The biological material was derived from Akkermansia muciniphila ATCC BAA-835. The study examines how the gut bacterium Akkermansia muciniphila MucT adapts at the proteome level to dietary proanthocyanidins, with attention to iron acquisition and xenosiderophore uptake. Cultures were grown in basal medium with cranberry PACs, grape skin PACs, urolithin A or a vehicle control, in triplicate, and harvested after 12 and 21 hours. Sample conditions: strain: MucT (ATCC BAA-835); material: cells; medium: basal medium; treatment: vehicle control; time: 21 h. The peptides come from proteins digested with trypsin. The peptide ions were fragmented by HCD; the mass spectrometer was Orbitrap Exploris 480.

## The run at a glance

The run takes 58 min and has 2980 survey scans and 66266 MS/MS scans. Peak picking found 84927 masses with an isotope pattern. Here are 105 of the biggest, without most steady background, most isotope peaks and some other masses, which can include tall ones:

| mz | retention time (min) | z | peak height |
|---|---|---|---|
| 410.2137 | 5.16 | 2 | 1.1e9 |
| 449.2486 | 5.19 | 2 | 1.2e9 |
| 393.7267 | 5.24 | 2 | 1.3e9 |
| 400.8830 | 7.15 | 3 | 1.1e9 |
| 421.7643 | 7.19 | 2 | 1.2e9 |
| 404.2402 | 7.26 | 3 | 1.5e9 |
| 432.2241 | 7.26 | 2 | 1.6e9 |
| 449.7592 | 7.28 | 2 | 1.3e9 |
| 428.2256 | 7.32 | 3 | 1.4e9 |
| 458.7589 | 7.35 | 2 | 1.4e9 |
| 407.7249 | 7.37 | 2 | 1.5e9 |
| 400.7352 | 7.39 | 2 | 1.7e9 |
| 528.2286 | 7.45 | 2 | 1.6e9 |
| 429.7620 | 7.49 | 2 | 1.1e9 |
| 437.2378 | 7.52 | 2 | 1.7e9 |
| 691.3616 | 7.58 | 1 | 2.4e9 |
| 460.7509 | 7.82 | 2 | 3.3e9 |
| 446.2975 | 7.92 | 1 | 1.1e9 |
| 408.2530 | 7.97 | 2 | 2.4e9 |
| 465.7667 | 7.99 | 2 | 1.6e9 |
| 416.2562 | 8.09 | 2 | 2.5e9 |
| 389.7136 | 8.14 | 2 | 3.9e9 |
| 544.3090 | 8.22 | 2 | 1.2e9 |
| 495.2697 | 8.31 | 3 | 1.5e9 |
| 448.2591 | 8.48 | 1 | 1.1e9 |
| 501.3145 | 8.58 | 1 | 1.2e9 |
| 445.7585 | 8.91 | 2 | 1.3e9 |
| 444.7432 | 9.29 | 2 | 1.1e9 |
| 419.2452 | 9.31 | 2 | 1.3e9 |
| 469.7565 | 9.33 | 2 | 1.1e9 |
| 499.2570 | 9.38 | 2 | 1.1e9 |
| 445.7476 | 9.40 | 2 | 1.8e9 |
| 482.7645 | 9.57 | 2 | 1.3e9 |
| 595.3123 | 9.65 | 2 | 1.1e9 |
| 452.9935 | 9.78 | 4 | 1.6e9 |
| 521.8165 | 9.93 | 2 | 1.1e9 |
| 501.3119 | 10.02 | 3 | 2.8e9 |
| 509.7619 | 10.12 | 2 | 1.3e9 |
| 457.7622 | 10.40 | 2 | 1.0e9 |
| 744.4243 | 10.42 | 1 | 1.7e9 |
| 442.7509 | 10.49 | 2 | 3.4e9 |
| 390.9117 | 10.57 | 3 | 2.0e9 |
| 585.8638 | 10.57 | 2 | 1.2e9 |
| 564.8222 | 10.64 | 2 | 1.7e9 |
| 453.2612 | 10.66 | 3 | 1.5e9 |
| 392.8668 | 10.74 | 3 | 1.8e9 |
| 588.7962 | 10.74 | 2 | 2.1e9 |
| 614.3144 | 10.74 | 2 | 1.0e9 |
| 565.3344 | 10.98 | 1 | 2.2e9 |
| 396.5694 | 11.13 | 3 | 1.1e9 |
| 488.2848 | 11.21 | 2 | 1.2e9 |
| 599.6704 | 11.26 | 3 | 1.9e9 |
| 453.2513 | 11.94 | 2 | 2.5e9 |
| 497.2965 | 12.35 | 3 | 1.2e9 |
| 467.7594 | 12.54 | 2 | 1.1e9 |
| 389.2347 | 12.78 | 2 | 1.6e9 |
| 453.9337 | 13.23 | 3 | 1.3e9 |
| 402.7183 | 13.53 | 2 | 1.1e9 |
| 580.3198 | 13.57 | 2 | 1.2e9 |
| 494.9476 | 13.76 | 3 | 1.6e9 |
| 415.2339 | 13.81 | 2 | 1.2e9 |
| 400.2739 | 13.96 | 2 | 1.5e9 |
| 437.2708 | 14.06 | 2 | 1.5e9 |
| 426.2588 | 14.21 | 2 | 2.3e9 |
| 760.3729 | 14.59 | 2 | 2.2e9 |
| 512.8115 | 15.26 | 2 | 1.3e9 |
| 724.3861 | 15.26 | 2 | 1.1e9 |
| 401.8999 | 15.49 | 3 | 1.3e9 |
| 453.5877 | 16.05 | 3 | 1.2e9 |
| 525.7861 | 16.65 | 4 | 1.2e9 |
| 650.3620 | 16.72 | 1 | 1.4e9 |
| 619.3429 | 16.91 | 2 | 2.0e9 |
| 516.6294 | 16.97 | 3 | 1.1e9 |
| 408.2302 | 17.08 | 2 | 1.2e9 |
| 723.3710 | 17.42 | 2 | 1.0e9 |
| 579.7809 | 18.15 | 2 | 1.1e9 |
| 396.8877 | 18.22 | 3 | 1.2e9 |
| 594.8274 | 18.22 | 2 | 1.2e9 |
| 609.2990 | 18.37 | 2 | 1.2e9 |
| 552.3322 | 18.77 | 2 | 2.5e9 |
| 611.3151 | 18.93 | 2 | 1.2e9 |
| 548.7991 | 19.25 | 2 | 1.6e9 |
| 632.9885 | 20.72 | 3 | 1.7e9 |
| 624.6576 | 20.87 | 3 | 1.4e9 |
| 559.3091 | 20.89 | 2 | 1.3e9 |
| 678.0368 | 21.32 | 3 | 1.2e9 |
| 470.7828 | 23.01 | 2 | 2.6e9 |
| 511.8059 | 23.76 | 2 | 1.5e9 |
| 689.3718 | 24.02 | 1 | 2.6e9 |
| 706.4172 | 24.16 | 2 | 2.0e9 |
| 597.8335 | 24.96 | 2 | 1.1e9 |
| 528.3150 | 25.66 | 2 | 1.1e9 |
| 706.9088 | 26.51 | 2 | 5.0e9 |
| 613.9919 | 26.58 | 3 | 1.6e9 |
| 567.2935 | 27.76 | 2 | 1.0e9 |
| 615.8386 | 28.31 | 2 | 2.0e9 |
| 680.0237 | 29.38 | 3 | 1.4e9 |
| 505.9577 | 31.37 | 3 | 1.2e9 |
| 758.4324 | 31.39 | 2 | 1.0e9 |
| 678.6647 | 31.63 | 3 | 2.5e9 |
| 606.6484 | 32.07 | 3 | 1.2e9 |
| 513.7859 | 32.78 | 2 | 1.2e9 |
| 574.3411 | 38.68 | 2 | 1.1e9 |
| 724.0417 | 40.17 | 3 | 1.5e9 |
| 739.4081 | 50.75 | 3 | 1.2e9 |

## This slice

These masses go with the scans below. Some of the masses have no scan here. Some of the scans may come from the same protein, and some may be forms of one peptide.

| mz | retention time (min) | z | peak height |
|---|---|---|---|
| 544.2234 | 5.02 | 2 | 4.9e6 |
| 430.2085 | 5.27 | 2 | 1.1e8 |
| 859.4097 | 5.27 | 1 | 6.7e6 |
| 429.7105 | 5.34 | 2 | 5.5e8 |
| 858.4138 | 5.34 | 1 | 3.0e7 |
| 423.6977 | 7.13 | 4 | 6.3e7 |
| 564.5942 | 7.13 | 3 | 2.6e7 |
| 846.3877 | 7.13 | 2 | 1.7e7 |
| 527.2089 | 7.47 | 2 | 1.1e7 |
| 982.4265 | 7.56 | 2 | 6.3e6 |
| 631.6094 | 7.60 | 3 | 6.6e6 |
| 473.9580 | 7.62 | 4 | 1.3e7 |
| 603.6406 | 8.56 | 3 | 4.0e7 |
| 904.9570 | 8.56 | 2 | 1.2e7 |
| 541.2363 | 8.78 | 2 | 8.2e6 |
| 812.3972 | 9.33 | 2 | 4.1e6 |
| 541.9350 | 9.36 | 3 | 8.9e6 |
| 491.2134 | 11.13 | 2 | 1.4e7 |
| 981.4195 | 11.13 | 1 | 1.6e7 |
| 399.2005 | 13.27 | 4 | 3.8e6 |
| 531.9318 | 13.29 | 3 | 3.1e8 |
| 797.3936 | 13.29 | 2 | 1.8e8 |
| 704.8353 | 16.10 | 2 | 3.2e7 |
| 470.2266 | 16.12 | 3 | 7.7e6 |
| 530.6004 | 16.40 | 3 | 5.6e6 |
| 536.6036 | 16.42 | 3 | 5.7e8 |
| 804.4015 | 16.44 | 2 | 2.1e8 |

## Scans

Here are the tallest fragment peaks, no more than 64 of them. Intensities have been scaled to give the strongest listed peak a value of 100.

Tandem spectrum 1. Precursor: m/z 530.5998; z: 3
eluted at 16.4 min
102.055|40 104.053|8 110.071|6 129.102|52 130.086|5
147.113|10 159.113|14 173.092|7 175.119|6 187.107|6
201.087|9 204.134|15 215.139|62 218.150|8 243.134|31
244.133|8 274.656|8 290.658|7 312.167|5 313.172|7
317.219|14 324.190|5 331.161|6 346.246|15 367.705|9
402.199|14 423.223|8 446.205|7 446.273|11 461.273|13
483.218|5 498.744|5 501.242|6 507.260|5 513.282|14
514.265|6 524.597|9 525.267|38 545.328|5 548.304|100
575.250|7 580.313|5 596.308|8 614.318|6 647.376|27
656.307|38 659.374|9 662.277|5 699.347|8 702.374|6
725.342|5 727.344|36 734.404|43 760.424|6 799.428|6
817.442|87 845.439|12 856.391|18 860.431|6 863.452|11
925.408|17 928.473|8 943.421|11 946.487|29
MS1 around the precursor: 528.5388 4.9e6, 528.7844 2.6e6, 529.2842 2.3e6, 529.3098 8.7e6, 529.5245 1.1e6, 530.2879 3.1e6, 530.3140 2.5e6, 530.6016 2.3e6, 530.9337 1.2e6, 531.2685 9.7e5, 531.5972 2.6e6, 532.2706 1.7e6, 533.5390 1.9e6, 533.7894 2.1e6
Fragment annotation: 147.113 y1 +K, 218.150 y2 +A, 346.246 y3 +K, 461.273 y4 +D, 548.304 y5 +S, 274.656 y5^2, 647.376 y6 +V, 324.190 y6^2, 734.404 y7 +S, 367.705 y7^2, 845.439 y8 +E[Dehydrated], 423.223 y8^2, 201.087 b2 +EA, 856.391 b8, 943.421 b9 +S, 129.102 y1-H2O, 130.086 y1-NH3, 525.267 b5-H2O, 656.307 b6-H2O, 727.344 b7-H2O, 925.408 b9-H2O, 102.055 a1, 173.092 a2, 524.597 prec-H2O^3, 159.113 internal SV-CO, 187.107 internal SV, 331.161 internal SDK, 402.199 internal SDKA, 446.205 internal KDMA, 104.053 imm M
Proposed sequence: EAVKDMAE[Dehydrated]SVSDKAK 70% or EAVKD[Dehydrated]MAESVSDKAK 15%
Protein: Uncharacterized protein (Amuc_0883, B2UQI1)

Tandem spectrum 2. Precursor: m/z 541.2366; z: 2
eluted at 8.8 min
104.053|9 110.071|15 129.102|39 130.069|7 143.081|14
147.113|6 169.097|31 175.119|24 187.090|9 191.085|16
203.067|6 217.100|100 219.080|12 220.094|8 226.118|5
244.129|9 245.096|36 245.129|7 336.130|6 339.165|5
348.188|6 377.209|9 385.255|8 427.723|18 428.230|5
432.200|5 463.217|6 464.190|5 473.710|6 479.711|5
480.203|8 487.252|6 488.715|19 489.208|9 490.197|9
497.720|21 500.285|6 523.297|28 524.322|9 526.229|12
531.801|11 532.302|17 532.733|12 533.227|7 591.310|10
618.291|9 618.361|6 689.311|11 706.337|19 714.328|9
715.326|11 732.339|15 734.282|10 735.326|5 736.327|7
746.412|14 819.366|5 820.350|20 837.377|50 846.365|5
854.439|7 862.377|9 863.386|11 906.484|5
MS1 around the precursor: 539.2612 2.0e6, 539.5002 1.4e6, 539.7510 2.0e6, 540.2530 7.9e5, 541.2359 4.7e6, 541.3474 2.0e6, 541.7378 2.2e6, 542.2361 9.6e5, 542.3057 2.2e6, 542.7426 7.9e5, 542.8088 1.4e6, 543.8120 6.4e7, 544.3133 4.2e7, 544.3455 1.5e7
Fragment annotation: none made
Proposed sequence: no peptide assigned

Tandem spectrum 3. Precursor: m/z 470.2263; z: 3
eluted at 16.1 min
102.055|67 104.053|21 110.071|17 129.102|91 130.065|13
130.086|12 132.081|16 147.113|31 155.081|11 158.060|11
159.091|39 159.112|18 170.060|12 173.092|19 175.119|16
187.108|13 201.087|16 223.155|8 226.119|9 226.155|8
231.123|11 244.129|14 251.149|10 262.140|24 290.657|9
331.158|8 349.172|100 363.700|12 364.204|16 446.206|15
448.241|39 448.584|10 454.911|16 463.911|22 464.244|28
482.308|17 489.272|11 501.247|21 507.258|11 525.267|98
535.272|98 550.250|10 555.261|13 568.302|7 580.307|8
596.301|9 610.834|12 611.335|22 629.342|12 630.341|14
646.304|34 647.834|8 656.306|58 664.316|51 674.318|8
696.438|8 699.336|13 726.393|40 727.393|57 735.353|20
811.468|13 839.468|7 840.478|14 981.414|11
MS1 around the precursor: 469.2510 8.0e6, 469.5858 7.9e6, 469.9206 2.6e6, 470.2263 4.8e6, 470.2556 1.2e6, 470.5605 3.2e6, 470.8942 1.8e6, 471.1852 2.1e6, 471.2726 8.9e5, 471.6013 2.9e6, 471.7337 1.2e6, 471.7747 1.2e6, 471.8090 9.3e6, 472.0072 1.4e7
Fragment annotation: 147.113 y1 +K, 262.140 y2 +D, 349.172 y3 +S, 448.241 y4 +V, 535.272 y5 +S, 664.316 y6 +E, 735.353 y7 +A, 981.414 y9 +DM, 555.261 y10^2 +K, 201.087 b2 +EA, 674.318 b6, 129.102 y1-H2O, 130.086 y1-NH3, 244.129 y2-H2O, 331.158 y3-H2O, 646.304 y6-H2O, 525.267 b5-H2O, 656.306 b6-H2O, 102.055 a1, 173.092 a2, 159.112 internal SV-CO, 187.108 internal SV, 446.206 internal KDMA, 104.053 imm M
Proposed sequence: EAVKDMAESVSDK 99%
Protein: Uncharacterized protein (Amuc_0883, B2UQI1)

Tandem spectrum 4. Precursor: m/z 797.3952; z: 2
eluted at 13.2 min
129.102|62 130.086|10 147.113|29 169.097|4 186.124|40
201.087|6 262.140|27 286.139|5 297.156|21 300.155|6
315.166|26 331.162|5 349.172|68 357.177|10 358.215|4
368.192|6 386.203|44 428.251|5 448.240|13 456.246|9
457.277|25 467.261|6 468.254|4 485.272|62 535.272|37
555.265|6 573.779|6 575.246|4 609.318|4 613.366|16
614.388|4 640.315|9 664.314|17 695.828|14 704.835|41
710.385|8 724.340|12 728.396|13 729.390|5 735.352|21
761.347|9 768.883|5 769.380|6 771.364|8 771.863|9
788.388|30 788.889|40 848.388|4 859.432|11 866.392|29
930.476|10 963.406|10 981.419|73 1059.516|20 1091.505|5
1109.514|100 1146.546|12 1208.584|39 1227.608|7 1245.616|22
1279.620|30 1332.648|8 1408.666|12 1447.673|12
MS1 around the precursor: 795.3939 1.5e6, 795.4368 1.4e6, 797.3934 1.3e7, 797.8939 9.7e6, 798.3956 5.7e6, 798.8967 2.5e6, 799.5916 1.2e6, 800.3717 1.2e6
Relative to scan 3, this peptide measures about 185.12 Da heavier. Recurring here: that scan's y2, y3, y4, y5, y6, y7, y9 and y10^2. Shifted by that mass: that scan's b2 to 386.203 (b4 here), b6 to 859.432 (b8 here).
Fragment annotation: 147.113 y1 +K, 262.140 y2 +D, 349.172 y3 +S, 448.240 y4 +V, 535.272 y5 +S, 664.314 y6 +E, 735.352 y7 +A, 866.392 y8 +M, 981.419 y9 +D, 1109.514 y10 +K, 555.265 y10^2, 1208.584 y11 +V, 1279.620 y12 +A, 640.315 y12^2, 1408.666 y13 +E, 704.835 y13^2, 768.883 y14^2 +K, 186.124 b2 +GK, 315.166 b3 +E, 386.203 b4 +A, 485.272 b5 +V, 613.366 b6 +K, 728.396 b7 +D, 859.432 b8 +M, 930.476 b9 +A, 1059.516 b10 +E, 1146.546 b11 +S, 573.779 b11^2, 1245.616 b12 +V, 1332.648 b13 +S, 1447.673 b14 +D, 724.340 b14^2, 129.102 y1-H2O, 130.086 y1-NH3, 331.162 y3-H2O, 848.388 y8-H2O, 963.406 y9-H2O, 1091.505 y10-H2O, 695.828 y13-H2O^2, 169.097 b2-NH3, 297.156 b3-H2O, 368.192 b4-H2O, 467.261 b5-H2O, 710.385 b7-H2O, 1227.608 b12-H2O, 457.277 a5, 788.388 prec-H2O^2, 201.087 internal EA, 300.155 internal EAV, 428.251 internal KEAV, 769.380 y14^2 iso1, 788.889 prec-H2O^2 iso1
Proposed sequence: GKEAVKDMAESVSDK 99%
Protein: Uncharacterized protein (Amuc_0883, B2UQI1)

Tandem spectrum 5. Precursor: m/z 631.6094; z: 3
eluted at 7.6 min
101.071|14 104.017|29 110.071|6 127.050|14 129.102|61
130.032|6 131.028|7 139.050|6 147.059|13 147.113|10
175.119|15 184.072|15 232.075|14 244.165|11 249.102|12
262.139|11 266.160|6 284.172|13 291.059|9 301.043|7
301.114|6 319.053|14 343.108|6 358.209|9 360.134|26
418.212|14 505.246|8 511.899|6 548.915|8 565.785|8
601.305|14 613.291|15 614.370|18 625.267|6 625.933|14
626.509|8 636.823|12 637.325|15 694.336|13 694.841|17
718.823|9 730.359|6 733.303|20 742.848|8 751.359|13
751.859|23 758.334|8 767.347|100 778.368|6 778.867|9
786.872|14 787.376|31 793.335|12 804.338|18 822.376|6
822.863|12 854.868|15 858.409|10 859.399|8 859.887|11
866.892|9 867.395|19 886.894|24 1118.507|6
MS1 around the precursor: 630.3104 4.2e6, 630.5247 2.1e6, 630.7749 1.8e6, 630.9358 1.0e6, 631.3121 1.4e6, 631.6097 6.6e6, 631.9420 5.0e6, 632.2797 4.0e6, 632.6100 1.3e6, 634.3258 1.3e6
Fragment annotation: 147.113 y1 +K, 284.172 y2 +H, 858.409 y7, 565.785 y10^2 +SGK, 601.305 y11^2 +A, 636.823 y12^2 +A, 694.336 y13^2 +D, 751.359 y14^2 +N, 786.872 y15^2 +A, 866.892 y17^2 +GC, 129.102 y1-H2O, 266.160 y2-H2O, 742.848 y14-NH3^2, 778.368 y15-NH3^2, 625.933 prec-NH3^3, 110.071 imm H, 637.325 y12^2 iso1, 694.841 y13^2 iso1, 751.859 y14^2 iso1, 778.867 y15-NH3^2 iso1
Proposed sequence: GCGCANDAASGKMEEGKHK 99%
Protein: Uncharacterized protein (Amuc_0883, B2UQI1)

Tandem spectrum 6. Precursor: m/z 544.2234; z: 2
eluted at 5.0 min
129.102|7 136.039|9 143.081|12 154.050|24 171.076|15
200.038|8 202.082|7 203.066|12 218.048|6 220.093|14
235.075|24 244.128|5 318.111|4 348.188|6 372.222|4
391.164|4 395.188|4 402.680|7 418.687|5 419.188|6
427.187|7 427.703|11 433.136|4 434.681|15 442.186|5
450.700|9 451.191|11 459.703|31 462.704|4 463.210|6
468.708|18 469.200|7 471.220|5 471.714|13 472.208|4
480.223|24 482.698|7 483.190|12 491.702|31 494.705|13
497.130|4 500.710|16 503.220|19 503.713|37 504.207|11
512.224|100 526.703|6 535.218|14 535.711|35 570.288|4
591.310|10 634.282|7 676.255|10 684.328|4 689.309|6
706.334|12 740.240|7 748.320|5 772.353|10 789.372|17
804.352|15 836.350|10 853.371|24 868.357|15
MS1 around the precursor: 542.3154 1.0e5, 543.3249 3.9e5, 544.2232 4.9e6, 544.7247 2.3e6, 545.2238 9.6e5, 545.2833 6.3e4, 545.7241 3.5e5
Fragment annotation: 220.093 y2 +NS, 348.188 y3 +K, 463.210 y4 +D, 591.310 y5 +K, 706.334 y6 +D, 853.371 y7 +M[Oxidation], 427.187 y7^2, 500.710 y8^2 +M[Oxidation], 235.075 b2 +SM[Oxidation], 868.357 b7, 434.681 b7^2, 491.702 b8^2 +N, 202.082 y2-H2O, 203.066 y2-NH3, 689.309 y6-NH3, 789.372 y7-CH4SO, 836.350 y7-NH3, 395.188 y7-CH4SO^2, 468.708 y8-CH4SO^2, 171.076 b2-CH4SO, 318.111 b3-CH4SO, 433.136 b4-CH4SO, 804.352 b7-CH4SO, 482.698 b8-H2O^2, 483.190 b8-NH3^2, 512.224 prec-CH4SO^2, 535.218 prec-H2O^2, 535.711 prec-NH3^2, 372.222 internal KDK, 391.164 internal M[Oxidation]DK
Proposed sequence: SM[Oxidation]M[Oxidation]DKDKNS 99%
Protein: Uncharacterized protein (Amuc_0883, B2UQI1)

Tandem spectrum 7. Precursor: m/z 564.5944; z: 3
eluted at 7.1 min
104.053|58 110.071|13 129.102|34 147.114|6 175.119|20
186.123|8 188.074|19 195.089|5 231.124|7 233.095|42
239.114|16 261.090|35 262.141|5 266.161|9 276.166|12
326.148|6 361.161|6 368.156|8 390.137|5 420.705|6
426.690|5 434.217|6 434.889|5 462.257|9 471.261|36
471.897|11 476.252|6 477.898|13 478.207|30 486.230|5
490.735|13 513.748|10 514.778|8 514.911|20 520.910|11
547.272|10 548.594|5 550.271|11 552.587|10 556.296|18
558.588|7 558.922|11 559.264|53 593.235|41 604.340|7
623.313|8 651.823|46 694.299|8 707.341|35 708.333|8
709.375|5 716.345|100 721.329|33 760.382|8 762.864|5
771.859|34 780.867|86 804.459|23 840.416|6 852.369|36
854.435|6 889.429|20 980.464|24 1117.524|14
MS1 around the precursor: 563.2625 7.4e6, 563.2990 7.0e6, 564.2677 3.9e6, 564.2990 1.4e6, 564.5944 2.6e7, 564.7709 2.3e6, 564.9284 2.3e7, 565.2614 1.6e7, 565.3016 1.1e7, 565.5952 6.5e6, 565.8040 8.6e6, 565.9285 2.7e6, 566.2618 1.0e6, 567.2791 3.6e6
Fragment annotation: 175.119 y1 +R, 478.207 y4 +ACE, 593.235 y5 +D, 721.329 y6 +K, 852.369 y7 +M, 426.690 y7^2, 980.464 y8 +K, 490.735 y8^2, 1117.524 y9 +H, 559.264 y9^2, 623.313 y10^2 +K, 651.823 y11^2 +G, 716.345 y12^2 +E, 477.898 y12^3, 780.867 y13^2 +E, 520.910 y13^3, 261.090 b2 +ME, 390.137 b3 +E, 420.705 b7^2, 486.230 b8^2 +M, 550.271 b9^2 +K, 707.341 y12-H2O^2, 771.859 y13-H2O^2, 694.299 b6-H2O, 233.095 a2, 558.588 prec-H2O^3, 558.922 prec-NH3^3, 186.123 internal GK, 266.161 internal KH, 104.053 imm M, 110.071 imm H
Proposed sequence: MEEGKHKMKDACER 99%
Protein: Uncharacterized protein (Amuc_0883, B2UQI1)

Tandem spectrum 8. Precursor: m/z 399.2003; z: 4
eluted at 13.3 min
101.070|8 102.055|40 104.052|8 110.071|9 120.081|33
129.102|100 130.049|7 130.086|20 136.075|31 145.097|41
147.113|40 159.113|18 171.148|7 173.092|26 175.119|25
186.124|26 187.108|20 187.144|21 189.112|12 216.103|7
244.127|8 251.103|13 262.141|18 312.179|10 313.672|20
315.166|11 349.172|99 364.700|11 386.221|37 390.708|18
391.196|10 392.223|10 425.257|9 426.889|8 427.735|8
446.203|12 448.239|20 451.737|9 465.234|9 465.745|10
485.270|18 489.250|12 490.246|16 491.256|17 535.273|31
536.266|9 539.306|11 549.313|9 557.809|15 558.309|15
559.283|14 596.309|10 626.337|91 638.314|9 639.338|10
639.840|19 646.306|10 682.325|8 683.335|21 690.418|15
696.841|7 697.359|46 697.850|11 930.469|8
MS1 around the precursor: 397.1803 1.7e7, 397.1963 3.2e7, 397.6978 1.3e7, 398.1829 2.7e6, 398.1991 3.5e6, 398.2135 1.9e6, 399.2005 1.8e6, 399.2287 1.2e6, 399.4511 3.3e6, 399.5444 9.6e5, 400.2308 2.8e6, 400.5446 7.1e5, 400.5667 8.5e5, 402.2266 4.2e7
The same neutral mass as scan 4, in a different charge state and at about the same time. Shared peaks include scan 4's b3, b5, b9, y1, y2, y3, y4 and y5.
Fragment annotation: 147.113 y1 +K, 262.141 y2 +D, 349.172 y3 +S, 448.239 y4 +V, 535.273 y5 +S, 186.124 b2 +GK, 315.166 b3 +E, 485.270 b5 +AV, 364.700 b7^2 +KD, 930.469 b9 +MA, 129.102 y1-H2O, 130.086 y1-NH3, 244.127 y2-H2O, 646.306 y6-H2O, 446.203 internal KDMA, 102.055 imm E, 104.052 imm M
Proposed sequence: GKEAVKDMAESVSDK 99%
Protein: Uncharacterized protein (Amuc_0883, B2UQI1)

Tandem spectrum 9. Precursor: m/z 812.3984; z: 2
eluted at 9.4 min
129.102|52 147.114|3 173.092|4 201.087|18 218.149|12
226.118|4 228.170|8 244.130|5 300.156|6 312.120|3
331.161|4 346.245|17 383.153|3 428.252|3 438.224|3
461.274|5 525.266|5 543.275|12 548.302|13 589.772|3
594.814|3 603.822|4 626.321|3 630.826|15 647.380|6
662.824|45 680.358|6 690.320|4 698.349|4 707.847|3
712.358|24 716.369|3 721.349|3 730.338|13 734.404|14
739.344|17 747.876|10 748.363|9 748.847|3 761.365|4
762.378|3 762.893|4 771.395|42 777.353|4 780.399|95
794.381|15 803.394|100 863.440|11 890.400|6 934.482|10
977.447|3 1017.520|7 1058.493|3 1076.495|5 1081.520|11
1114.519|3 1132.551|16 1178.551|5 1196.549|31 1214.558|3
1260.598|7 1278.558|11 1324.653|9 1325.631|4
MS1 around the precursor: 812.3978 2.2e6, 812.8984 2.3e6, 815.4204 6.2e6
Against scan 3, the neutral mass is about 215.13 Da heavier. The peaks in common include that scan's b2 and y1. Shifted by that mass, divided by the ion's charge: that scan's y9 to 1196.549 (y11 here), y10^2 to 662.824 (y12^2 here).
Fragment annotation: 147.114 y1 +K, 218.149 y2 +A, 346.245 y3 +K, 461.274 y4 +D, 548.302 y5 +S, 647.380 y6 +V, 734.404 y7 +S, 863.440 y8 +E, 934.482 y9 +A, 1081.520 y10 +M[Oxidation], 1196.549 y11 +D, 1324.653 y12 +K, 662.824 y12^2, 712.358 y13^2 +V, 747.876 y14^2 +A, 201.087 b2 +EA, 300.156 b3 +V, 428.252 b4 +K, 543.275 b5 +D, 690.320 b6 +M[Oxidation], 761.365 b7 +A, 890.400 b8 +E, 1076.495 b10 +SV, 1278.558 b12 +SD, 739.344 b14^2 +KA, 129.102 y1-H2O, 1017.520 y10-CH4SO, 1132.551 y11-CH4SO, 1178.551 y11-H2O, 589.772 y11-H2O^2, 630.826 y12-CH4SO^2, 680.358 y13-CH4SO^2, 525.266 b5-H2O, 1058.493 b10-H2O, 1214.558 b12-CH4SO, 730.338 b14-H2O^2, 173.092 a2, 780.399 prec-CH4SO^2, 803.394 prec-H2O^2, 228.170 internal VK, 244.130 internal KD, 331.161 internal SDK
Proposed sequence: EAVKDM[Oxidation]AESVSDKAK 99%
Protein: Uncharacterized protein (Amuc_0883, B2UQI1)

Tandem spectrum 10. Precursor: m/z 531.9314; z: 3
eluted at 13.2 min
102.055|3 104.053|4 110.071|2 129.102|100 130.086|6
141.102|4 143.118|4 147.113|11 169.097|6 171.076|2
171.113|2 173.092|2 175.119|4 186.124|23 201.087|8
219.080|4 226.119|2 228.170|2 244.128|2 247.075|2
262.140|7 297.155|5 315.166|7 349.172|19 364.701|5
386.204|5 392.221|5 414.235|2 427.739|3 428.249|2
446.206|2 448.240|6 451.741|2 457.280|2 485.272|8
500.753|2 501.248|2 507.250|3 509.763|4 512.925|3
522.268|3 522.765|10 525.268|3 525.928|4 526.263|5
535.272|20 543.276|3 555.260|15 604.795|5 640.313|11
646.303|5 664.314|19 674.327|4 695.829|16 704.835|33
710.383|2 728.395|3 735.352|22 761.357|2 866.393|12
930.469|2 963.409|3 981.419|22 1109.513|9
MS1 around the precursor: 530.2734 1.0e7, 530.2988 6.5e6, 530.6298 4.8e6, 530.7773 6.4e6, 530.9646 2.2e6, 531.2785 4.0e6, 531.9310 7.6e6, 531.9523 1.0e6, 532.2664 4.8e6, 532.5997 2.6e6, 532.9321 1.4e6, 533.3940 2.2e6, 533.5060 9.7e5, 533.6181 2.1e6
Same neutral mass as scan 8, at another charge and at about the same time. The peaks in common include scan 8's b5, b7^2, b9, y1, y2, y3, y4 and y5.
Fragment annotation: 147.113 y1 +K, 262.140 y2 +D, 349.172 y3 +S, 448.240 y4 +V, 535.272 y5 +S, 664.314 y6 +E, 735.352 y7 +A, 866.393 y8 +M, 981.419 y9 +D, 1109.513 y10 +K, 555.260 y10^2, 604.795 y11^2 +V, 640.313 y12^2 +A, 704.835 y13^2 +E, 512.925 y14^3 +K, 186.124 b2 +GK, 315.166 b3 +E, 386.204 b4 +A, 485.272 b5 +V, 728.395 b7 +KD, 364.701 b7^2, 930.469 b9 +MA, 129.102 y1-H2O, 130.086 y1-NH3, 244.128 y2-H2O, 646.303 y6-H2O, 963.409 y9-H2O, 695.829 y13-H2O^2, 169.097 b2-NH3, 297.155 b3-H2O, 710.383 b7-H2O, 457.280 a5, 525.928 prec-H2O^3, 143.118 internal AV-CO, 171.113 internal AV, 173.092 internal EA-CO, 201.087 internal EA, 219.080 internal DM-CO, 228.170 internal VK, 247.075 internal DM, 414.235 internal AVKD, 428.249 internal KEAV, 446.206 internal KDMA, 102.055 imm E, 104.053 imm M, 526.263 prec-H2O^3 iso1
Proposed sequence: GKEAVKDMAESVSDK 99%
Protein: Uncharacterized protein (Amuc_0883, B2UQI1)

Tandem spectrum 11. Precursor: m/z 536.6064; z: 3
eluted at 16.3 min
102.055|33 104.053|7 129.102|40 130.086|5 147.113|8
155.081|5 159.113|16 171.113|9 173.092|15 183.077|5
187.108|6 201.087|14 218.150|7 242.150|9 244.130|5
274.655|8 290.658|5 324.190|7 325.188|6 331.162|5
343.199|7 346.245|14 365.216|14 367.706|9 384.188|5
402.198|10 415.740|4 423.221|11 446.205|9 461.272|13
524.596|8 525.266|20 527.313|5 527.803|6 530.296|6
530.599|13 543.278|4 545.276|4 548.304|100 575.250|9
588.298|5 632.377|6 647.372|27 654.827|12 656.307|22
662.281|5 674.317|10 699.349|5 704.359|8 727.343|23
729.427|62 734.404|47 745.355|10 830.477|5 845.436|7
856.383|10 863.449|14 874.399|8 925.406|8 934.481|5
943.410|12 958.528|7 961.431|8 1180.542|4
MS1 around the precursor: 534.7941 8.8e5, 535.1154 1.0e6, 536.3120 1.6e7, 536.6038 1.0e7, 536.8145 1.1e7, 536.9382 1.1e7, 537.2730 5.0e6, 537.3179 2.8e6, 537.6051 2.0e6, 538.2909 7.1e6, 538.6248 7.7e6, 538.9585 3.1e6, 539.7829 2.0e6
Compared with scan 9, this peptide measures about 15.98 Da lighter. The peaks in common include that scan's y2, y3, y4, y5, y6, y7, y8 and y9. Shifted by that mass, divided by the ion's charge: scan 9's b8 to 874.399, y11 to 1180.542, y12^2 to 654.827, y13^2 to 704.359.
Fragment annotation: 147.113 y1 +K, 218.150 y2 +A, 346.245 y3 +K, 461.272 y4 +D, 548.304 y5 +S, 274.655 y5^2, 647.372 y6 +V, 324.190 y6^2, 734.404 y7 +S, 367.706 y7^2, 863.449 y8 +E, 934.481 y9 +A, 1180.542 y11 +DM, 654.827 y12^2 +K, 704.359 y13^2 +V, 201.087 b2 +EA, 543.278 b5 +VKD, 674.317 b6 +M, 745.355 b7 +A, 874.399 b8 +E, 961.431 b9 +S, 129.102 y1-H2O, 130.086 y1-NH3, 530.296 y5-H2O, 845.436 y8-H2O, 423.221 y8-H2O^2, 183.077 b2-H2O, 525.266 b5-H2O, 656.307 b6-H2O, 727.343 b7-H2O, 856.383 b8-H2O, 943.410 b9-H2O, 102.055 a1, 173.092 a2, 530.599 prec-H2O^3, 159.113 internal SV-CO, 187.108 internal SV, 244.130 internal KD, 331.162 internal SDK, 402.198 internal SDKA, 446.205 internal KDMA, 104.053 imm M
Proposed sequence: EAVKDMAESVSDKAK 99%
Protein: Uncharacterized protein (Amuc_0883, B2UQI1)
Probable co-eluting peptide: LGATPGTVTVR [z=2] - 171.113 b2, 242.150 b3, 343.199 b4, 632.377 y6, 729.427 y7, 830.477 y8, 958.528 y10

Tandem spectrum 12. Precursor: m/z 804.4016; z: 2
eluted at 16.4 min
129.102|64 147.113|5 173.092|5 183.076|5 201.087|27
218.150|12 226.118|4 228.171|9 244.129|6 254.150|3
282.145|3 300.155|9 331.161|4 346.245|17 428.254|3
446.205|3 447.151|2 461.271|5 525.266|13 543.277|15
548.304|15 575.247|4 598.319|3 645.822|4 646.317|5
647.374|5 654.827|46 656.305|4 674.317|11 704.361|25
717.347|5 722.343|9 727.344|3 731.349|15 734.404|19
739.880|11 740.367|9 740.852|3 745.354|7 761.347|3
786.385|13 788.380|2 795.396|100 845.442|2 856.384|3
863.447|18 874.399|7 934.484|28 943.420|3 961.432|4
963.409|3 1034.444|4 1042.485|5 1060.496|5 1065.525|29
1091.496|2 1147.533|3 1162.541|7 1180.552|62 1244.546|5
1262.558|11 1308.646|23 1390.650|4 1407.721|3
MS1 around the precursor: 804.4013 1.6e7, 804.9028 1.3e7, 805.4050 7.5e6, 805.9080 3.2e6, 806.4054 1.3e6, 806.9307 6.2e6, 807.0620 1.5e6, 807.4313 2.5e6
Same neutral mass as scan 11, in a different charge state and at about the same time. The peaks in common include scan 11's y5, y6, y7, y8, y9, y11, y12^2 and y13^2.
Fragment annotation: 147.113 y1 +K, 218.150 y2 +A, 346.245 y3 +K, 461.271 y4 +D, 548.304 y5 +S, 647.374 y6 +V, 734.404 y7 +S, 863.447 y8 +E, 934.484 y9 +A, 1065.525 y10 +M, 1180.552 y11 +D, 1308.646 y12 +K, 654.827 y12^2, 1407.721 y13 +V, 704.361 y13^2, 739.880 y14^2 +A, 201.087 b2 +EA, 300.155 b3 +V, 428.254 b4 +K, 543.277 b5 +D, 674.317 b6 +M, 745.354 b7 +A, 874.399 b8 +E, 961.432 b9 +S, 1060.496 b10 +V, 1147.533 b11 +S, 1262.558 b12 +D, 1390.650 b13 +K, 731.349 b14^2 +A, 129.102 y1-H2O, 845.442 y8-H2O, 1162.541 y11-H2O, 645.822 y12-H2O^2, 646.317 y12-NH3^2, 183.076 b2-H2O, 282.145 b3-H2O, 525.266 b5-H2O, 656.305 b6-H2O, 727.344 b7-H2O, 856.384 b8-H2O, 943.420 b9-H2O, 1042.485 b10-H2O, 1244.546 b12-H2O, 722.343 b14-H2O^2, 173.092 a2, 795.396 prec-H2O^2, 228.171 internal VK, 244.129 internal KD, 331.161 internal SDK, 446.205 internal KDMA
Proposed sequence: EAVKDMAESVSDKAK 99%
Protein: Uncharacterized protein (Amuc_0883, B2UQI1)

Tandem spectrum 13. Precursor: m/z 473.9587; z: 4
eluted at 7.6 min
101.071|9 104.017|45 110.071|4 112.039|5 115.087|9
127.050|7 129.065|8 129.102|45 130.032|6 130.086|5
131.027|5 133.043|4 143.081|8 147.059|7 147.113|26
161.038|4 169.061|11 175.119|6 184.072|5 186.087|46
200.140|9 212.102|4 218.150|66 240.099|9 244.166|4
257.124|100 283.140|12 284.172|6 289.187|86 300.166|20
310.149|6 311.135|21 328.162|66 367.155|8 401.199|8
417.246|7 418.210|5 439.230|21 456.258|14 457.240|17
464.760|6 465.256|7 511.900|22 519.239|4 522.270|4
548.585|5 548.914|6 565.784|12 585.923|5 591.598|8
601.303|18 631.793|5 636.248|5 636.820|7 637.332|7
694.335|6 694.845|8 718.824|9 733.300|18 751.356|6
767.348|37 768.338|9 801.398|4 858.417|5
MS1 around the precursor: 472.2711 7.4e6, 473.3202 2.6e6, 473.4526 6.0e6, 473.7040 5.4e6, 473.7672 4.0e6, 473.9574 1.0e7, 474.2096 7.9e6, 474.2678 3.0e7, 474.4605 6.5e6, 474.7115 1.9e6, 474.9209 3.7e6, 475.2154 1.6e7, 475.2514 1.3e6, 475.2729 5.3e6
The same neutral mass as scan 5, at another charge and at about the same time. Shared peaks include that scan's y1, y2, y7, y10^2, y11^2, y12^2, y13^2 and y14^2.
Fragment annotation: 147.113 y1 +K, 284.172 y2 +H, 858.417 y7, 522.270 y9^2 +GK, 565.784 y10^2 +S, 601.303 y11^2 +A, 636.820 y12^2 +A, 694.335 y13^2 +D, 751.356 y14^2 +N, 161.038 b2 +GC, 129.102 y1-H2O, 130.086 y1-NH3, 133.043 a2, 110.071 imm H
Proposed sequence: GCGCANDAASGKMEEGKHK 90%
Protein: Uncharacterized protein (Amuc_0883, B2UQI1)

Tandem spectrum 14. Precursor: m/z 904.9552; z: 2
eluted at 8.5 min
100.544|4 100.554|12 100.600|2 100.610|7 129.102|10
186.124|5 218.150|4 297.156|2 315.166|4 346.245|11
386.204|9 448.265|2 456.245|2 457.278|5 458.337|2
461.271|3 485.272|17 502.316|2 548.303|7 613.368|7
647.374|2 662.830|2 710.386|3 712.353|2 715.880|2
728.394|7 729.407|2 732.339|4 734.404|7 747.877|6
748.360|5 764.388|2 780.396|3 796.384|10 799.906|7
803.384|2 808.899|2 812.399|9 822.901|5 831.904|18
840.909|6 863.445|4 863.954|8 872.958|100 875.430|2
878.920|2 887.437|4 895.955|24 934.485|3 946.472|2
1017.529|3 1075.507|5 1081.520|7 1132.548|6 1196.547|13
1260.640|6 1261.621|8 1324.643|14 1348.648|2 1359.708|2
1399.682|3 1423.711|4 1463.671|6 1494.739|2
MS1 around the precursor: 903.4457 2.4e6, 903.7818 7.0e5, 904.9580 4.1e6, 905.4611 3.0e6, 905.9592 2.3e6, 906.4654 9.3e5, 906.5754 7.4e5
Compared with scan 9, the neutral mass is about 185.11 Da heavier. The peaks in common include that scan's y8, y9, y10, y11, y12, y12^2, y13^2 and y14^2. Shifted by that mass: scan 9's b2 to 386.204 (b4 here), b3 to 485.272 (b5 here), b4 to 613.368 (b6 here), b5 to 728.394 (b7 here), b6 to 875.430 (b8 here).
Fragment annotation: 218.150 y2 +AK, 346.245 y3 +K, 461.271 y4 +D, 548.303 y5 +S, 647.374 y6 +V, 734.404 y7 +S, 863.445 y8 +E, 934.485 y9 +A, 1081.520 y10 +M[Oxidation], 1196.547 y11 +D, 1324.643 y12 +K, 662.830 y12^2, 1423.711 y13 +V, 712.353 y13^2, 1494.739 y14 +A, 747.877 y14^2, 812.399 y15^2 +E, 186.124 b2 +GK, 315.166 b3 +E, 386.204 b4 +A, 485.272 b5 +V, 613.368 b6 +K, 728.394 b7 +D, 875.430 b8 +M[Oxidation], 946.472 b9 +A, 1075.507 b10 +E, 1261.621 b12 +SV, 1348.648 b13 +S, 1463.671 b14 +D, 732.339 b14^2, 796.384 b15^2 +K, 831.904 b16^2 +A, 129.102 y1-H2O, 1017.529 y10-CH4SO, 1132.548 y11-CH4SO, 1260.640 y12-CH4SO, 1359.708 y13-CH4SO, 715.880 y14-CH4SO^2, 780.396 y15-CH4SO^2, 297.156 b3-H2O, 710.386 b7-H2O, 822.901 b16-H2O^2, 457.278 a5, 872.958 prec-CH4SO^2, 895.955 prec-H2O^2
Proposed sequence: GKEAVKDM[Oxidation]AESVSDKAK 99%
Protein: Uncharacterized protein (Amuc_0883, B2UQI1)

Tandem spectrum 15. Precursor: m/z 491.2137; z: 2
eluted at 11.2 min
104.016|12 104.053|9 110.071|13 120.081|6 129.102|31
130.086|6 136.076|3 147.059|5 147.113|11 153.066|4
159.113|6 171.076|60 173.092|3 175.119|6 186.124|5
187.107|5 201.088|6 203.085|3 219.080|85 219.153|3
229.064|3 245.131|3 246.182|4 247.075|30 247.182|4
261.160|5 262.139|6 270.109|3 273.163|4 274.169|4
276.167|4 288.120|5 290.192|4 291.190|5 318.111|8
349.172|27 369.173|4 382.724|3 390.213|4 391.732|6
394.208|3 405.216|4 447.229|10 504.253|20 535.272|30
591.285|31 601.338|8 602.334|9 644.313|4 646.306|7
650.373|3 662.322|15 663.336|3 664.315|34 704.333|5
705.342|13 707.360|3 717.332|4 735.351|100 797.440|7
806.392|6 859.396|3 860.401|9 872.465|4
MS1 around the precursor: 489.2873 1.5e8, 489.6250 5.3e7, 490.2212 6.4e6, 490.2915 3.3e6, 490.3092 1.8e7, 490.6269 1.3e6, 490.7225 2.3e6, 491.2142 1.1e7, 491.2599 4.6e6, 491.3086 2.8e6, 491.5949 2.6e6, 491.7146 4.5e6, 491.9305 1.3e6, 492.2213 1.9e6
Against scan 3, the neutral mass is about 427.24 Da lighter. Shared peaks include that scan's y1, y2, y3, y5, y6 and y7. Moved by the same mass: scan 3's b6 to 247.075 (b2 here).
Fragment annotation: 147.113 y1 +K, 262.139 y2 +D, 349.172 y3 +S, 535.272 y5 +SV, 664.315 y6 +E, 735.351 y7 +A, 247.075 b2 +DM, 318.111 b3 +A, 129.102 y1-H2O, 130.086 y1-NH3, 646.306 y6-H2O, 229.064 b2-H2O, 219.080 a2, 159.113 internal SV-CO, 173.092 internal AE-CO, 187.107 internal SV, 201.088 internal AE, 203.085 internal MA, 270.109 internal AES-H2O, 288.120 internal AES, 104.053 imm M
Proposed sequence: DMAESVSDK 99%
Protein: Uncharacterized protein (Amuc_0883, B2UQI1)

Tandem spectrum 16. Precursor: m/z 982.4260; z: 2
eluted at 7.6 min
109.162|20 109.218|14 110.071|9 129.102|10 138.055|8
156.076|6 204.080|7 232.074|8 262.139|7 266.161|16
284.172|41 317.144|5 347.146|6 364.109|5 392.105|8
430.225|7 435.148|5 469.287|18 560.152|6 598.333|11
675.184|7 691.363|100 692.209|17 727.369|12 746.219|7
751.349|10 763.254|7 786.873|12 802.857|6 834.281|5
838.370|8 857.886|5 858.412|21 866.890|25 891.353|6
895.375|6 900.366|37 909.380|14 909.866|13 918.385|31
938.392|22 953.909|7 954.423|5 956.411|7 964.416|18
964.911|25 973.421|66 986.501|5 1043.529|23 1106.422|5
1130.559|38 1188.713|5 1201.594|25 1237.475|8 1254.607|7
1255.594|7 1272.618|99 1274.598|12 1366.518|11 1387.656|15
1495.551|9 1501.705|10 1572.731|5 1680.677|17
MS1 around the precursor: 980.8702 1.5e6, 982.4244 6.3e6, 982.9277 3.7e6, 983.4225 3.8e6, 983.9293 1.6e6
Against scan 5, the neutral mass is about 71.03 Da heavier. Recurring here: that scan's y2, y7, y14^2, y15^2 and y17^2.
Fragment annotation: 284.172 y2 +HK, 469.287 y4 +GK, 598.333 y5 +E, 727.369 y6 +E, 858.412 y7 +M, 986.501 y8 +K, 1043.529 y9 +G, 1130.559 y10 +S, 1201.594 y11 +A, 1272.618 y12 +A, 1387.656 y13 +D, 1501.705 y14 +N, 751.349 y14^2, 1572.731 y15 +A, 786.873 y15^2, 838.370 y16^2 +C, 866.890 y17^2 +G, 953.909 y18^2 +C[Propionamide], 232.074 b2 +GC[Propionamide], 392.105 b4 +GC, 692.209 b7 +AND, 763.254 b8 +A, 834.281 b9 +A, 1106.422 b12 +SGK, 1237.475 b13 +M, 1366.518 b14 +E, 1495.551 b15 +E, 1680.677 b17 +GK, 909.380 b18^2 +H, 129.102 y1-H2O, 266.161 y2-H2O, 1254.607 y12-H2O, 1255.594 y12-NH3, 857.886 y17-H2O^2, 560.152 b6-NH3, 675.184 b7-NH3, 746.219 b8-NH3, 900.366 b18-H2O^2, 204.080 a2, 364.109 a4, 973.421 prec-H2O^2, 110.071 imm H
Proposed sequence: GC[Propionamide]GCANDAASGKMEEGKHK 75%
Protein: Uncharacterized protein (Amuc_0883, B2UQI1), if the peptide is right

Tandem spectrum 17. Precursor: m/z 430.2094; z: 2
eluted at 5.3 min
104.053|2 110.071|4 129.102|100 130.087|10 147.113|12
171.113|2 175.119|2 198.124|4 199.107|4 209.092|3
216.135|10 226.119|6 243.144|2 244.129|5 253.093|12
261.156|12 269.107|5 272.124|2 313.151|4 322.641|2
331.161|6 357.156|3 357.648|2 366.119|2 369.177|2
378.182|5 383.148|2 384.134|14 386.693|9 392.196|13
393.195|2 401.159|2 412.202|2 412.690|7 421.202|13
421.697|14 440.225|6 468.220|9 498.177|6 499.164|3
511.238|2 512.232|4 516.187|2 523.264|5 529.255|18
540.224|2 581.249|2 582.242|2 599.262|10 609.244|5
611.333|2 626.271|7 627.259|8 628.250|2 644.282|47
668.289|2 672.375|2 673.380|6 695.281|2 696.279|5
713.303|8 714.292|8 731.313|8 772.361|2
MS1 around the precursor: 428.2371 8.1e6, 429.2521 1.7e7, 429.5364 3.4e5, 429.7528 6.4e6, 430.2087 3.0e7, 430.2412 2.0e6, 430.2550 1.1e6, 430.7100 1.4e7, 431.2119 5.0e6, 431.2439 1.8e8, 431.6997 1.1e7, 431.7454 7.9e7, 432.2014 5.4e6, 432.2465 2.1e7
Fragment annotation: 147.113 y1 +K, 261.156 y2 +N, 392.196 y3 +M, 529.255 y4 +H, 644.282 y5 +D, 322.641 y5^2, 386.693 y6^2 +K, 216.135 b2 +SK, 331.161 b3 +D, 468.220 b4 +H, 599.262 b5 +M, 713.303 b6 +N, 357.156 b6^2, 129.102 y1-H2O, 130.087 y1-NH3, 243.144 y2-H2O, 244.129 y2-NH3, 512.232 y4-NH3, 626.271 y5-H2O, 627.259 y5-NH3, 378.182 y6-NH3^2, 198.124 b2-H2O, 199.107 b2-NH3, 313.151 b3-H2O, 581.249 b5-H2O, 696.279 b6-NH3, 440.225 a4, 421.202 prec-H2O^2, 421.697 prec-NH3^2, 253.093 internal DH, 269.107 internal HM, 383.148 internal HMN, 384.134 internal DHM, 498.177 internal DHMN, 104.053 imm M, 110.071 imm H
Proposed sequence: SKDHMNK 99%
Protein: Uncharacterized protein (Amuc_0883, B2UQI1)

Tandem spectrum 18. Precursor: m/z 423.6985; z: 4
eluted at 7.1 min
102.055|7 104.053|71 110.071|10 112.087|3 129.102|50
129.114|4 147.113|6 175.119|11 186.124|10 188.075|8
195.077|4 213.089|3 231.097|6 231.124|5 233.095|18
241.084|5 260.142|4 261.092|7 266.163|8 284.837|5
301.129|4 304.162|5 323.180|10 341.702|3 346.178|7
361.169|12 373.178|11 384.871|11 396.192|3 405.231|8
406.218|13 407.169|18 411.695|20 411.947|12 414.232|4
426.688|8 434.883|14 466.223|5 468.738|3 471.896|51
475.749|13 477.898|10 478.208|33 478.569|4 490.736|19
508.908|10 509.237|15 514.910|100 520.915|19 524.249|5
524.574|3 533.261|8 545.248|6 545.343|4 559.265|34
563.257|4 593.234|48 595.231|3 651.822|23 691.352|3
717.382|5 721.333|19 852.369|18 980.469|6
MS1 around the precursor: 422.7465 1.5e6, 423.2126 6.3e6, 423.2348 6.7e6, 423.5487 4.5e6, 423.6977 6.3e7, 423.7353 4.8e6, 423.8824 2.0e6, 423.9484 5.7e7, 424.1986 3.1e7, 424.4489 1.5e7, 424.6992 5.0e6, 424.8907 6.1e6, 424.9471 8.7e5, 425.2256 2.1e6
Same neutral mass as scan 7, at another charge and at about the same time. The peaks in common include scan 7's y7, y7^2, y8, y8^2, y9^2, y11^2, y12^3 and y13^3.
Fragment annotation: 175.119 y1 +R, 304.162 y2 +E, 407.169 y3 +C, 478.208 y4 +A, 593.234 y5 +D, 721.333 y6 +K, 361.169 y6^2, 852.369 y7 +M, 426.688 y7^2, 980.469 y8 +K, 490.736 y8^2, 559.265 y9^2 +H, 373.178 y9^3, 651.822 y11^2 +GK, 434.883 y11^3, 477.898 y12^3 +E, 520.915 y13^3 +E, 261.092 b2 +ME, 231.097 y4-NH3^2, 411.695 b7-H2O^2, 233.095 a2, 186.124 internal GK, 260.142 internal KM, 266.163 internal KH, 323.180 internal GKH, 102.055 imm E, 104.053 imm M, 110.071 imm H, 112.087 imm R-NH3, 129.114 imm R
Proposed sequence: MEEGKHKMKDACER 99%
Protein: Uncharacterized protein (Amuc_0883, B2UQI1)

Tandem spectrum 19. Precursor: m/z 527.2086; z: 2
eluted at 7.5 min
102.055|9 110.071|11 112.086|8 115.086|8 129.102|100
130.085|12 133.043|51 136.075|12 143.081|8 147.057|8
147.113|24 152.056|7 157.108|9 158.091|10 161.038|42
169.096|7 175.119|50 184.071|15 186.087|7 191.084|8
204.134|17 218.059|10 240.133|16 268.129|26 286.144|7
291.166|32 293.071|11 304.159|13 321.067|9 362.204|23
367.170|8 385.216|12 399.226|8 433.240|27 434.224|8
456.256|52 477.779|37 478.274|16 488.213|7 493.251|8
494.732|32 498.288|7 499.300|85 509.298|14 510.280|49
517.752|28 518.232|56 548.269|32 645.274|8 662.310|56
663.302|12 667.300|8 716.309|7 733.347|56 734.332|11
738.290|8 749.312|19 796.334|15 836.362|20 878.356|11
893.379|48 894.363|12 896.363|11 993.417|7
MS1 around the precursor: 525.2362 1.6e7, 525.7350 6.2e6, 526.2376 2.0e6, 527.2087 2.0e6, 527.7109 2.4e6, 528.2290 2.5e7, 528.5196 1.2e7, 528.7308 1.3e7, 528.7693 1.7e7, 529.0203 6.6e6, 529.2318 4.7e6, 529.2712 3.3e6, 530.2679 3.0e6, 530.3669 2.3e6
Fragment annotation: 147.113 y1 +K, 204.134 y2 +G, 291.166 y3 +S, 362.204 y4 +A, 433.240 y5 +A, 548.269 y6 +D, 662.310 y7 +N, 733.347 y8 +A, 836.362 y9 +C, 893.379 y10 +G, 161.038 b2 +GC, 218.059 b3 +G, 321.067 b4 +C, 129.102 y1-H2O, 130.085 y1-NH3, 133.043 a2, 293.071 a4
Proposed sequence: GCGCANDAASGK 99%
Protein: Uncharacterized protein (Amuc_0883, B2UQI1)

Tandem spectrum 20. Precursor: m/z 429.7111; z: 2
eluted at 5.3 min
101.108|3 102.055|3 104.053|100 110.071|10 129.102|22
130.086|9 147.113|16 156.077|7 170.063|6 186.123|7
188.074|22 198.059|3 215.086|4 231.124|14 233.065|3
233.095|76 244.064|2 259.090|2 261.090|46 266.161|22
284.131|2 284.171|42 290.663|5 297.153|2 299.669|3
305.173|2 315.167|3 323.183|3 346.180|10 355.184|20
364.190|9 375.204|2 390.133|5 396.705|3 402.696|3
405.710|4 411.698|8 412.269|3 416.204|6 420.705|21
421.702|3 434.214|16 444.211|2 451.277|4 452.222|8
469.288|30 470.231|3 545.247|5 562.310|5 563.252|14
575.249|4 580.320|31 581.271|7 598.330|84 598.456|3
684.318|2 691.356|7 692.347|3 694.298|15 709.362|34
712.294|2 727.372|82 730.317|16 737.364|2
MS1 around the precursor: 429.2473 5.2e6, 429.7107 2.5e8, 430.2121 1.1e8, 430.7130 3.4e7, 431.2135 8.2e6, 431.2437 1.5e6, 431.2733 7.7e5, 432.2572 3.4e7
Compared with scan 7, the neutral mass is about 833.35 Da lighter. Shared peaks include that scan's b2 and b3. Shifted by that mass, divided by the ion's charge: that scan's y8 to 147.113 (y1 here), y9 to 284.171 (y2 here), y12^2 to 299.669 (y5^2 here), y13^2 to 364.190 (y6^2 here).
Fragment annotation: 147.113 y1 +K, 284.171 y2 +H, 412.269 y3 +K, 469.288 y4 +G, 598.330 y5 +E, 299.669 y5^2, 727.372 y6 +E, 364.190 y6^2, 261.090 b2 +ME, 390.133 b3 +E, 575.249 b5 +GK, 129.102 y1-H2O, 130.086 y1-NH3, 266.161 y2-H2O, 451.277 y4-H2O, 580.320 y5-H2O, 290.663 y5-H2O^2, 709.362 y6-H2O, 355.184 y6-H2O^2, 694.298 b6-H2O, 233.095 a2, 420.705 prec-H2O^2, 186.123 internal GK, 259.090 internal EE, 315.167 internal EGK, 323.183 internal GKH, 444.211 internal EEGK, 452.222 internal EGKH, 101.108 imm K, 102.055 imm E, 104.053 imm M, 110.071 imm H
Proposed sequence: MEEGKHK 99%
Protein: Uncharacterized protein (Amuc_0883, B2UQI1)

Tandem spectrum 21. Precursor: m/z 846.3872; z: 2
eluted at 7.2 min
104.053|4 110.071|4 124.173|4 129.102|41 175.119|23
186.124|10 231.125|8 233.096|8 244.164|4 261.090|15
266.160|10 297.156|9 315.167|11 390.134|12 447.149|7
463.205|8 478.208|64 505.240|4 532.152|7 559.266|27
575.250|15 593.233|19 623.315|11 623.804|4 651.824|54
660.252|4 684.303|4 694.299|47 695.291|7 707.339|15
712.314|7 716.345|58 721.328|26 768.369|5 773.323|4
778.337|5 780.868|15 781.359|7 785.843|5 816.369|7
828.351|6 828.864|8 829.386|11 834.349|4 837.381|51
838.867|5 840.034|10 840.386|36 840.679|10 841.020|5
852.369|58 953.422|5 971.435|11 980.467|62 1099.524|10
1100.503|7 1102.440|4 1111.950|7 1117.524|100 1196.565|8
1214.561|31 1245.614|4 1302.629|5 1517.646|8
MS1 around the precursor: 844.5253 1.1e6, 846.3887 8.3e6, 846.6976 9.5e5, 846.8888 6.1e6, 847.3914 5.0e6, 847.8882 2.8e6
The same neutral mass as scan 7, at another charge and at about the same time. Shared peaks include that scan's y7, y8, y9, y9^2, y10^2, y11^2, y12^2 and y13^2.
Fragment annotation: 175.119 y1 +R, 478.208 y4 +ACE, 593.233 y5 +D, 721.328 y6 +K, 852.369 y7 +M, 980.467 y8 +K, 1117.524 y9 +H, 559.266 y9^2, 1245.614 y10 +K, 623.315 y10^2, 1302.629 y11 +G, 651.824 y11^2, 716.345 y12^2 +E, 780.868 y13^2 +E, 261.090 b2 +ME, 390.134 b3 +E, 447.149 b4 +G, 575.250 b5 +K, 712.314 b6 +H, 971.435 b8 +KM, 1099.524 b9 +K, 1214.561 b10 +D, 1517.646 b13 +ACE, 834.349 y7-H2O, 1100.503 y9-NH3, 707.339 y12-H2O^2, 694.299 b6-H2O, 695.291 b6-NH3, 953.422 b8-H2O, 1196.565 b10-H2O, 233.096 a2, 837.381 prec-H2O^2, 186.124 internal GK, 266.160 internal KH, 297.156 internal EGK-H2O, 315.167 internal EGK, 104.053 imm M, 110.071 imm H
Proposed sequence: MEEGKHKMKDACER 99%
Protein: Uncharacterized protein (Amuc_0883, B2UQI1)

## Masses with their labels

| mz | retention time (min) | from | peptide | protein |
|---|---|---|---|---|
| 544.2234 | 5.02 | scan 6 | SM[Oxidation]M[Oxidation]DKDKNS | Uncharacterized protein (B2UQI1) |
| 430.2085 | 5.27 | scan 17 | SKDHMNK | Uncharacterized protein (B2UQI1) |
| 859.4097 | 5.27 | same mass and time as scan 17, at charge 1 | SKDHMNK | Uncharacterized protein (B2UQI1) |
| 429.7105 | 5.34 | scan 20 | MEEGKHK | Uncharacterized protein (B2UQI1) |
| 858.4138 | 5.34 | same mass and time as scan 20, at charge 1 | MEEGKHK | Uncharacterized protein (B2UQI1) |
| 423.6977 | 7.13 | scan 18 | MEEGKHKMKDACER | Uncharacterized protein (B2UQI1) |
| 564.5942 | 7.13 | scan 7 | MEEGKHKMKDACER | Uncharacterized protein (B2UQI1) |
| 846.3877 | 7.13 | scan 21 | MEEGKHKMKDACER | Uncharacterized protein (B2UQI1) |
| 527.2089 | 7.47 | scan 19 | GCGCANDAASGK | Uncharacterized protein (B2UQI1) |
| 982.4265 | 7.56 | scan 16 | GC[Propionamide]GCANDAASGKMEEGKHK (uncertain) | Uncharacterized protein (B2UQI1), if the peptide is right |
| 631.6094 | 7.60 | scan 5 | GCGCANDAASGKMEEGKHK | Uncharacterized protein (B2UQI1) |
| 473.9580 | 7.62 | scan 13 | GCGCANDAASGKMEEGKHK | Uncharacterized protein (B2UQI1) |
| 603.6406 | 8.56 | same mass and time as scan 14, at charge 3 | GKEAVKDM[Oxidation]AESVSDKAK | Uncharacterized protein (B2UQI1) |
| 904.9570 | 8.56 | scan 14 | GKEAVKDM[Oxidation]AESVSDKAK | Uncharacterized protein (B2UQI1) |
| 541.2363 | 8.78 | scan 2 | unlabelled | - |
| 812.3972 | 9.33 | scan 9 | EAVKDM[Oxidation]AESVSDKAK | Uncharacterized protein (B2UQI1) |
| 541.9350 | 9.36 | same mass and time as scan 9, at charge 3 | EAVKDM[Oxidation]AESVSDKAK | Uncharacterized protein (B2UQI1) |
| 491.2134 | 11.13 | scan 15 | DMAESVSDK | Uncharacterized protein (B2UQI1) |
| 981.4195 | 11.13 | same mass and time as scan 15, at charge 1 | DMAESVSDK | Uncharacterized protein (B2UQI1) |
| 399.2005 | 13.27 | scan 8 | GKEAVKDMAESVSDK | Uncharacterized protein (B2UQI1) |
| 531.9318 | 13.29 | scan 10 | GKEAVKDMAESVSDK | Uncharacterized protein (B2UQI1) |
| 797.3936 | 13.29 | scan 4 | GKEAVKDMAESVSDK | Uncharacterized protein (B2UQI1) |
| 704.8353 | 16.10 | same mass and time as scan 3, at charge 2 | EAVKDMAESVSDK | Uncharacterized protein (B2UQI1) |
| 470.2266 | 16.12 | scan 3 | EAVKDMAESVSDK | Uncharacterized protein (B2UQI1) |
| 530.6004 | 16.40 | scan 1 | EAVKDMAE[Dehydrated]SVSDKAK (site uncertain) | Uncharacterized protein (B2UQI1) |
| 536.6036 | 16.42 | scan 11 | EAVKDMAESVSDKAK | Uncharacterized protein (B2UQI1) |
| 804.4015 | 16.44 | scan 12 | EAVKDMAESVSDKAK | Uncharacterized protein (B2UQI1) |

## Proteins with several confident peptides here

- Scans 1, 3, 4, 5, 6, 7, 8, 9, 10, 11, 12, 13, 14, 15, 17, 18, 19, 20 and 21: 11 peptides of Uncharacterized protein (Amuc_0883, B2UQI1). These scans cover residues 4-62 of its 62 residues. Scan 16 may belong here too.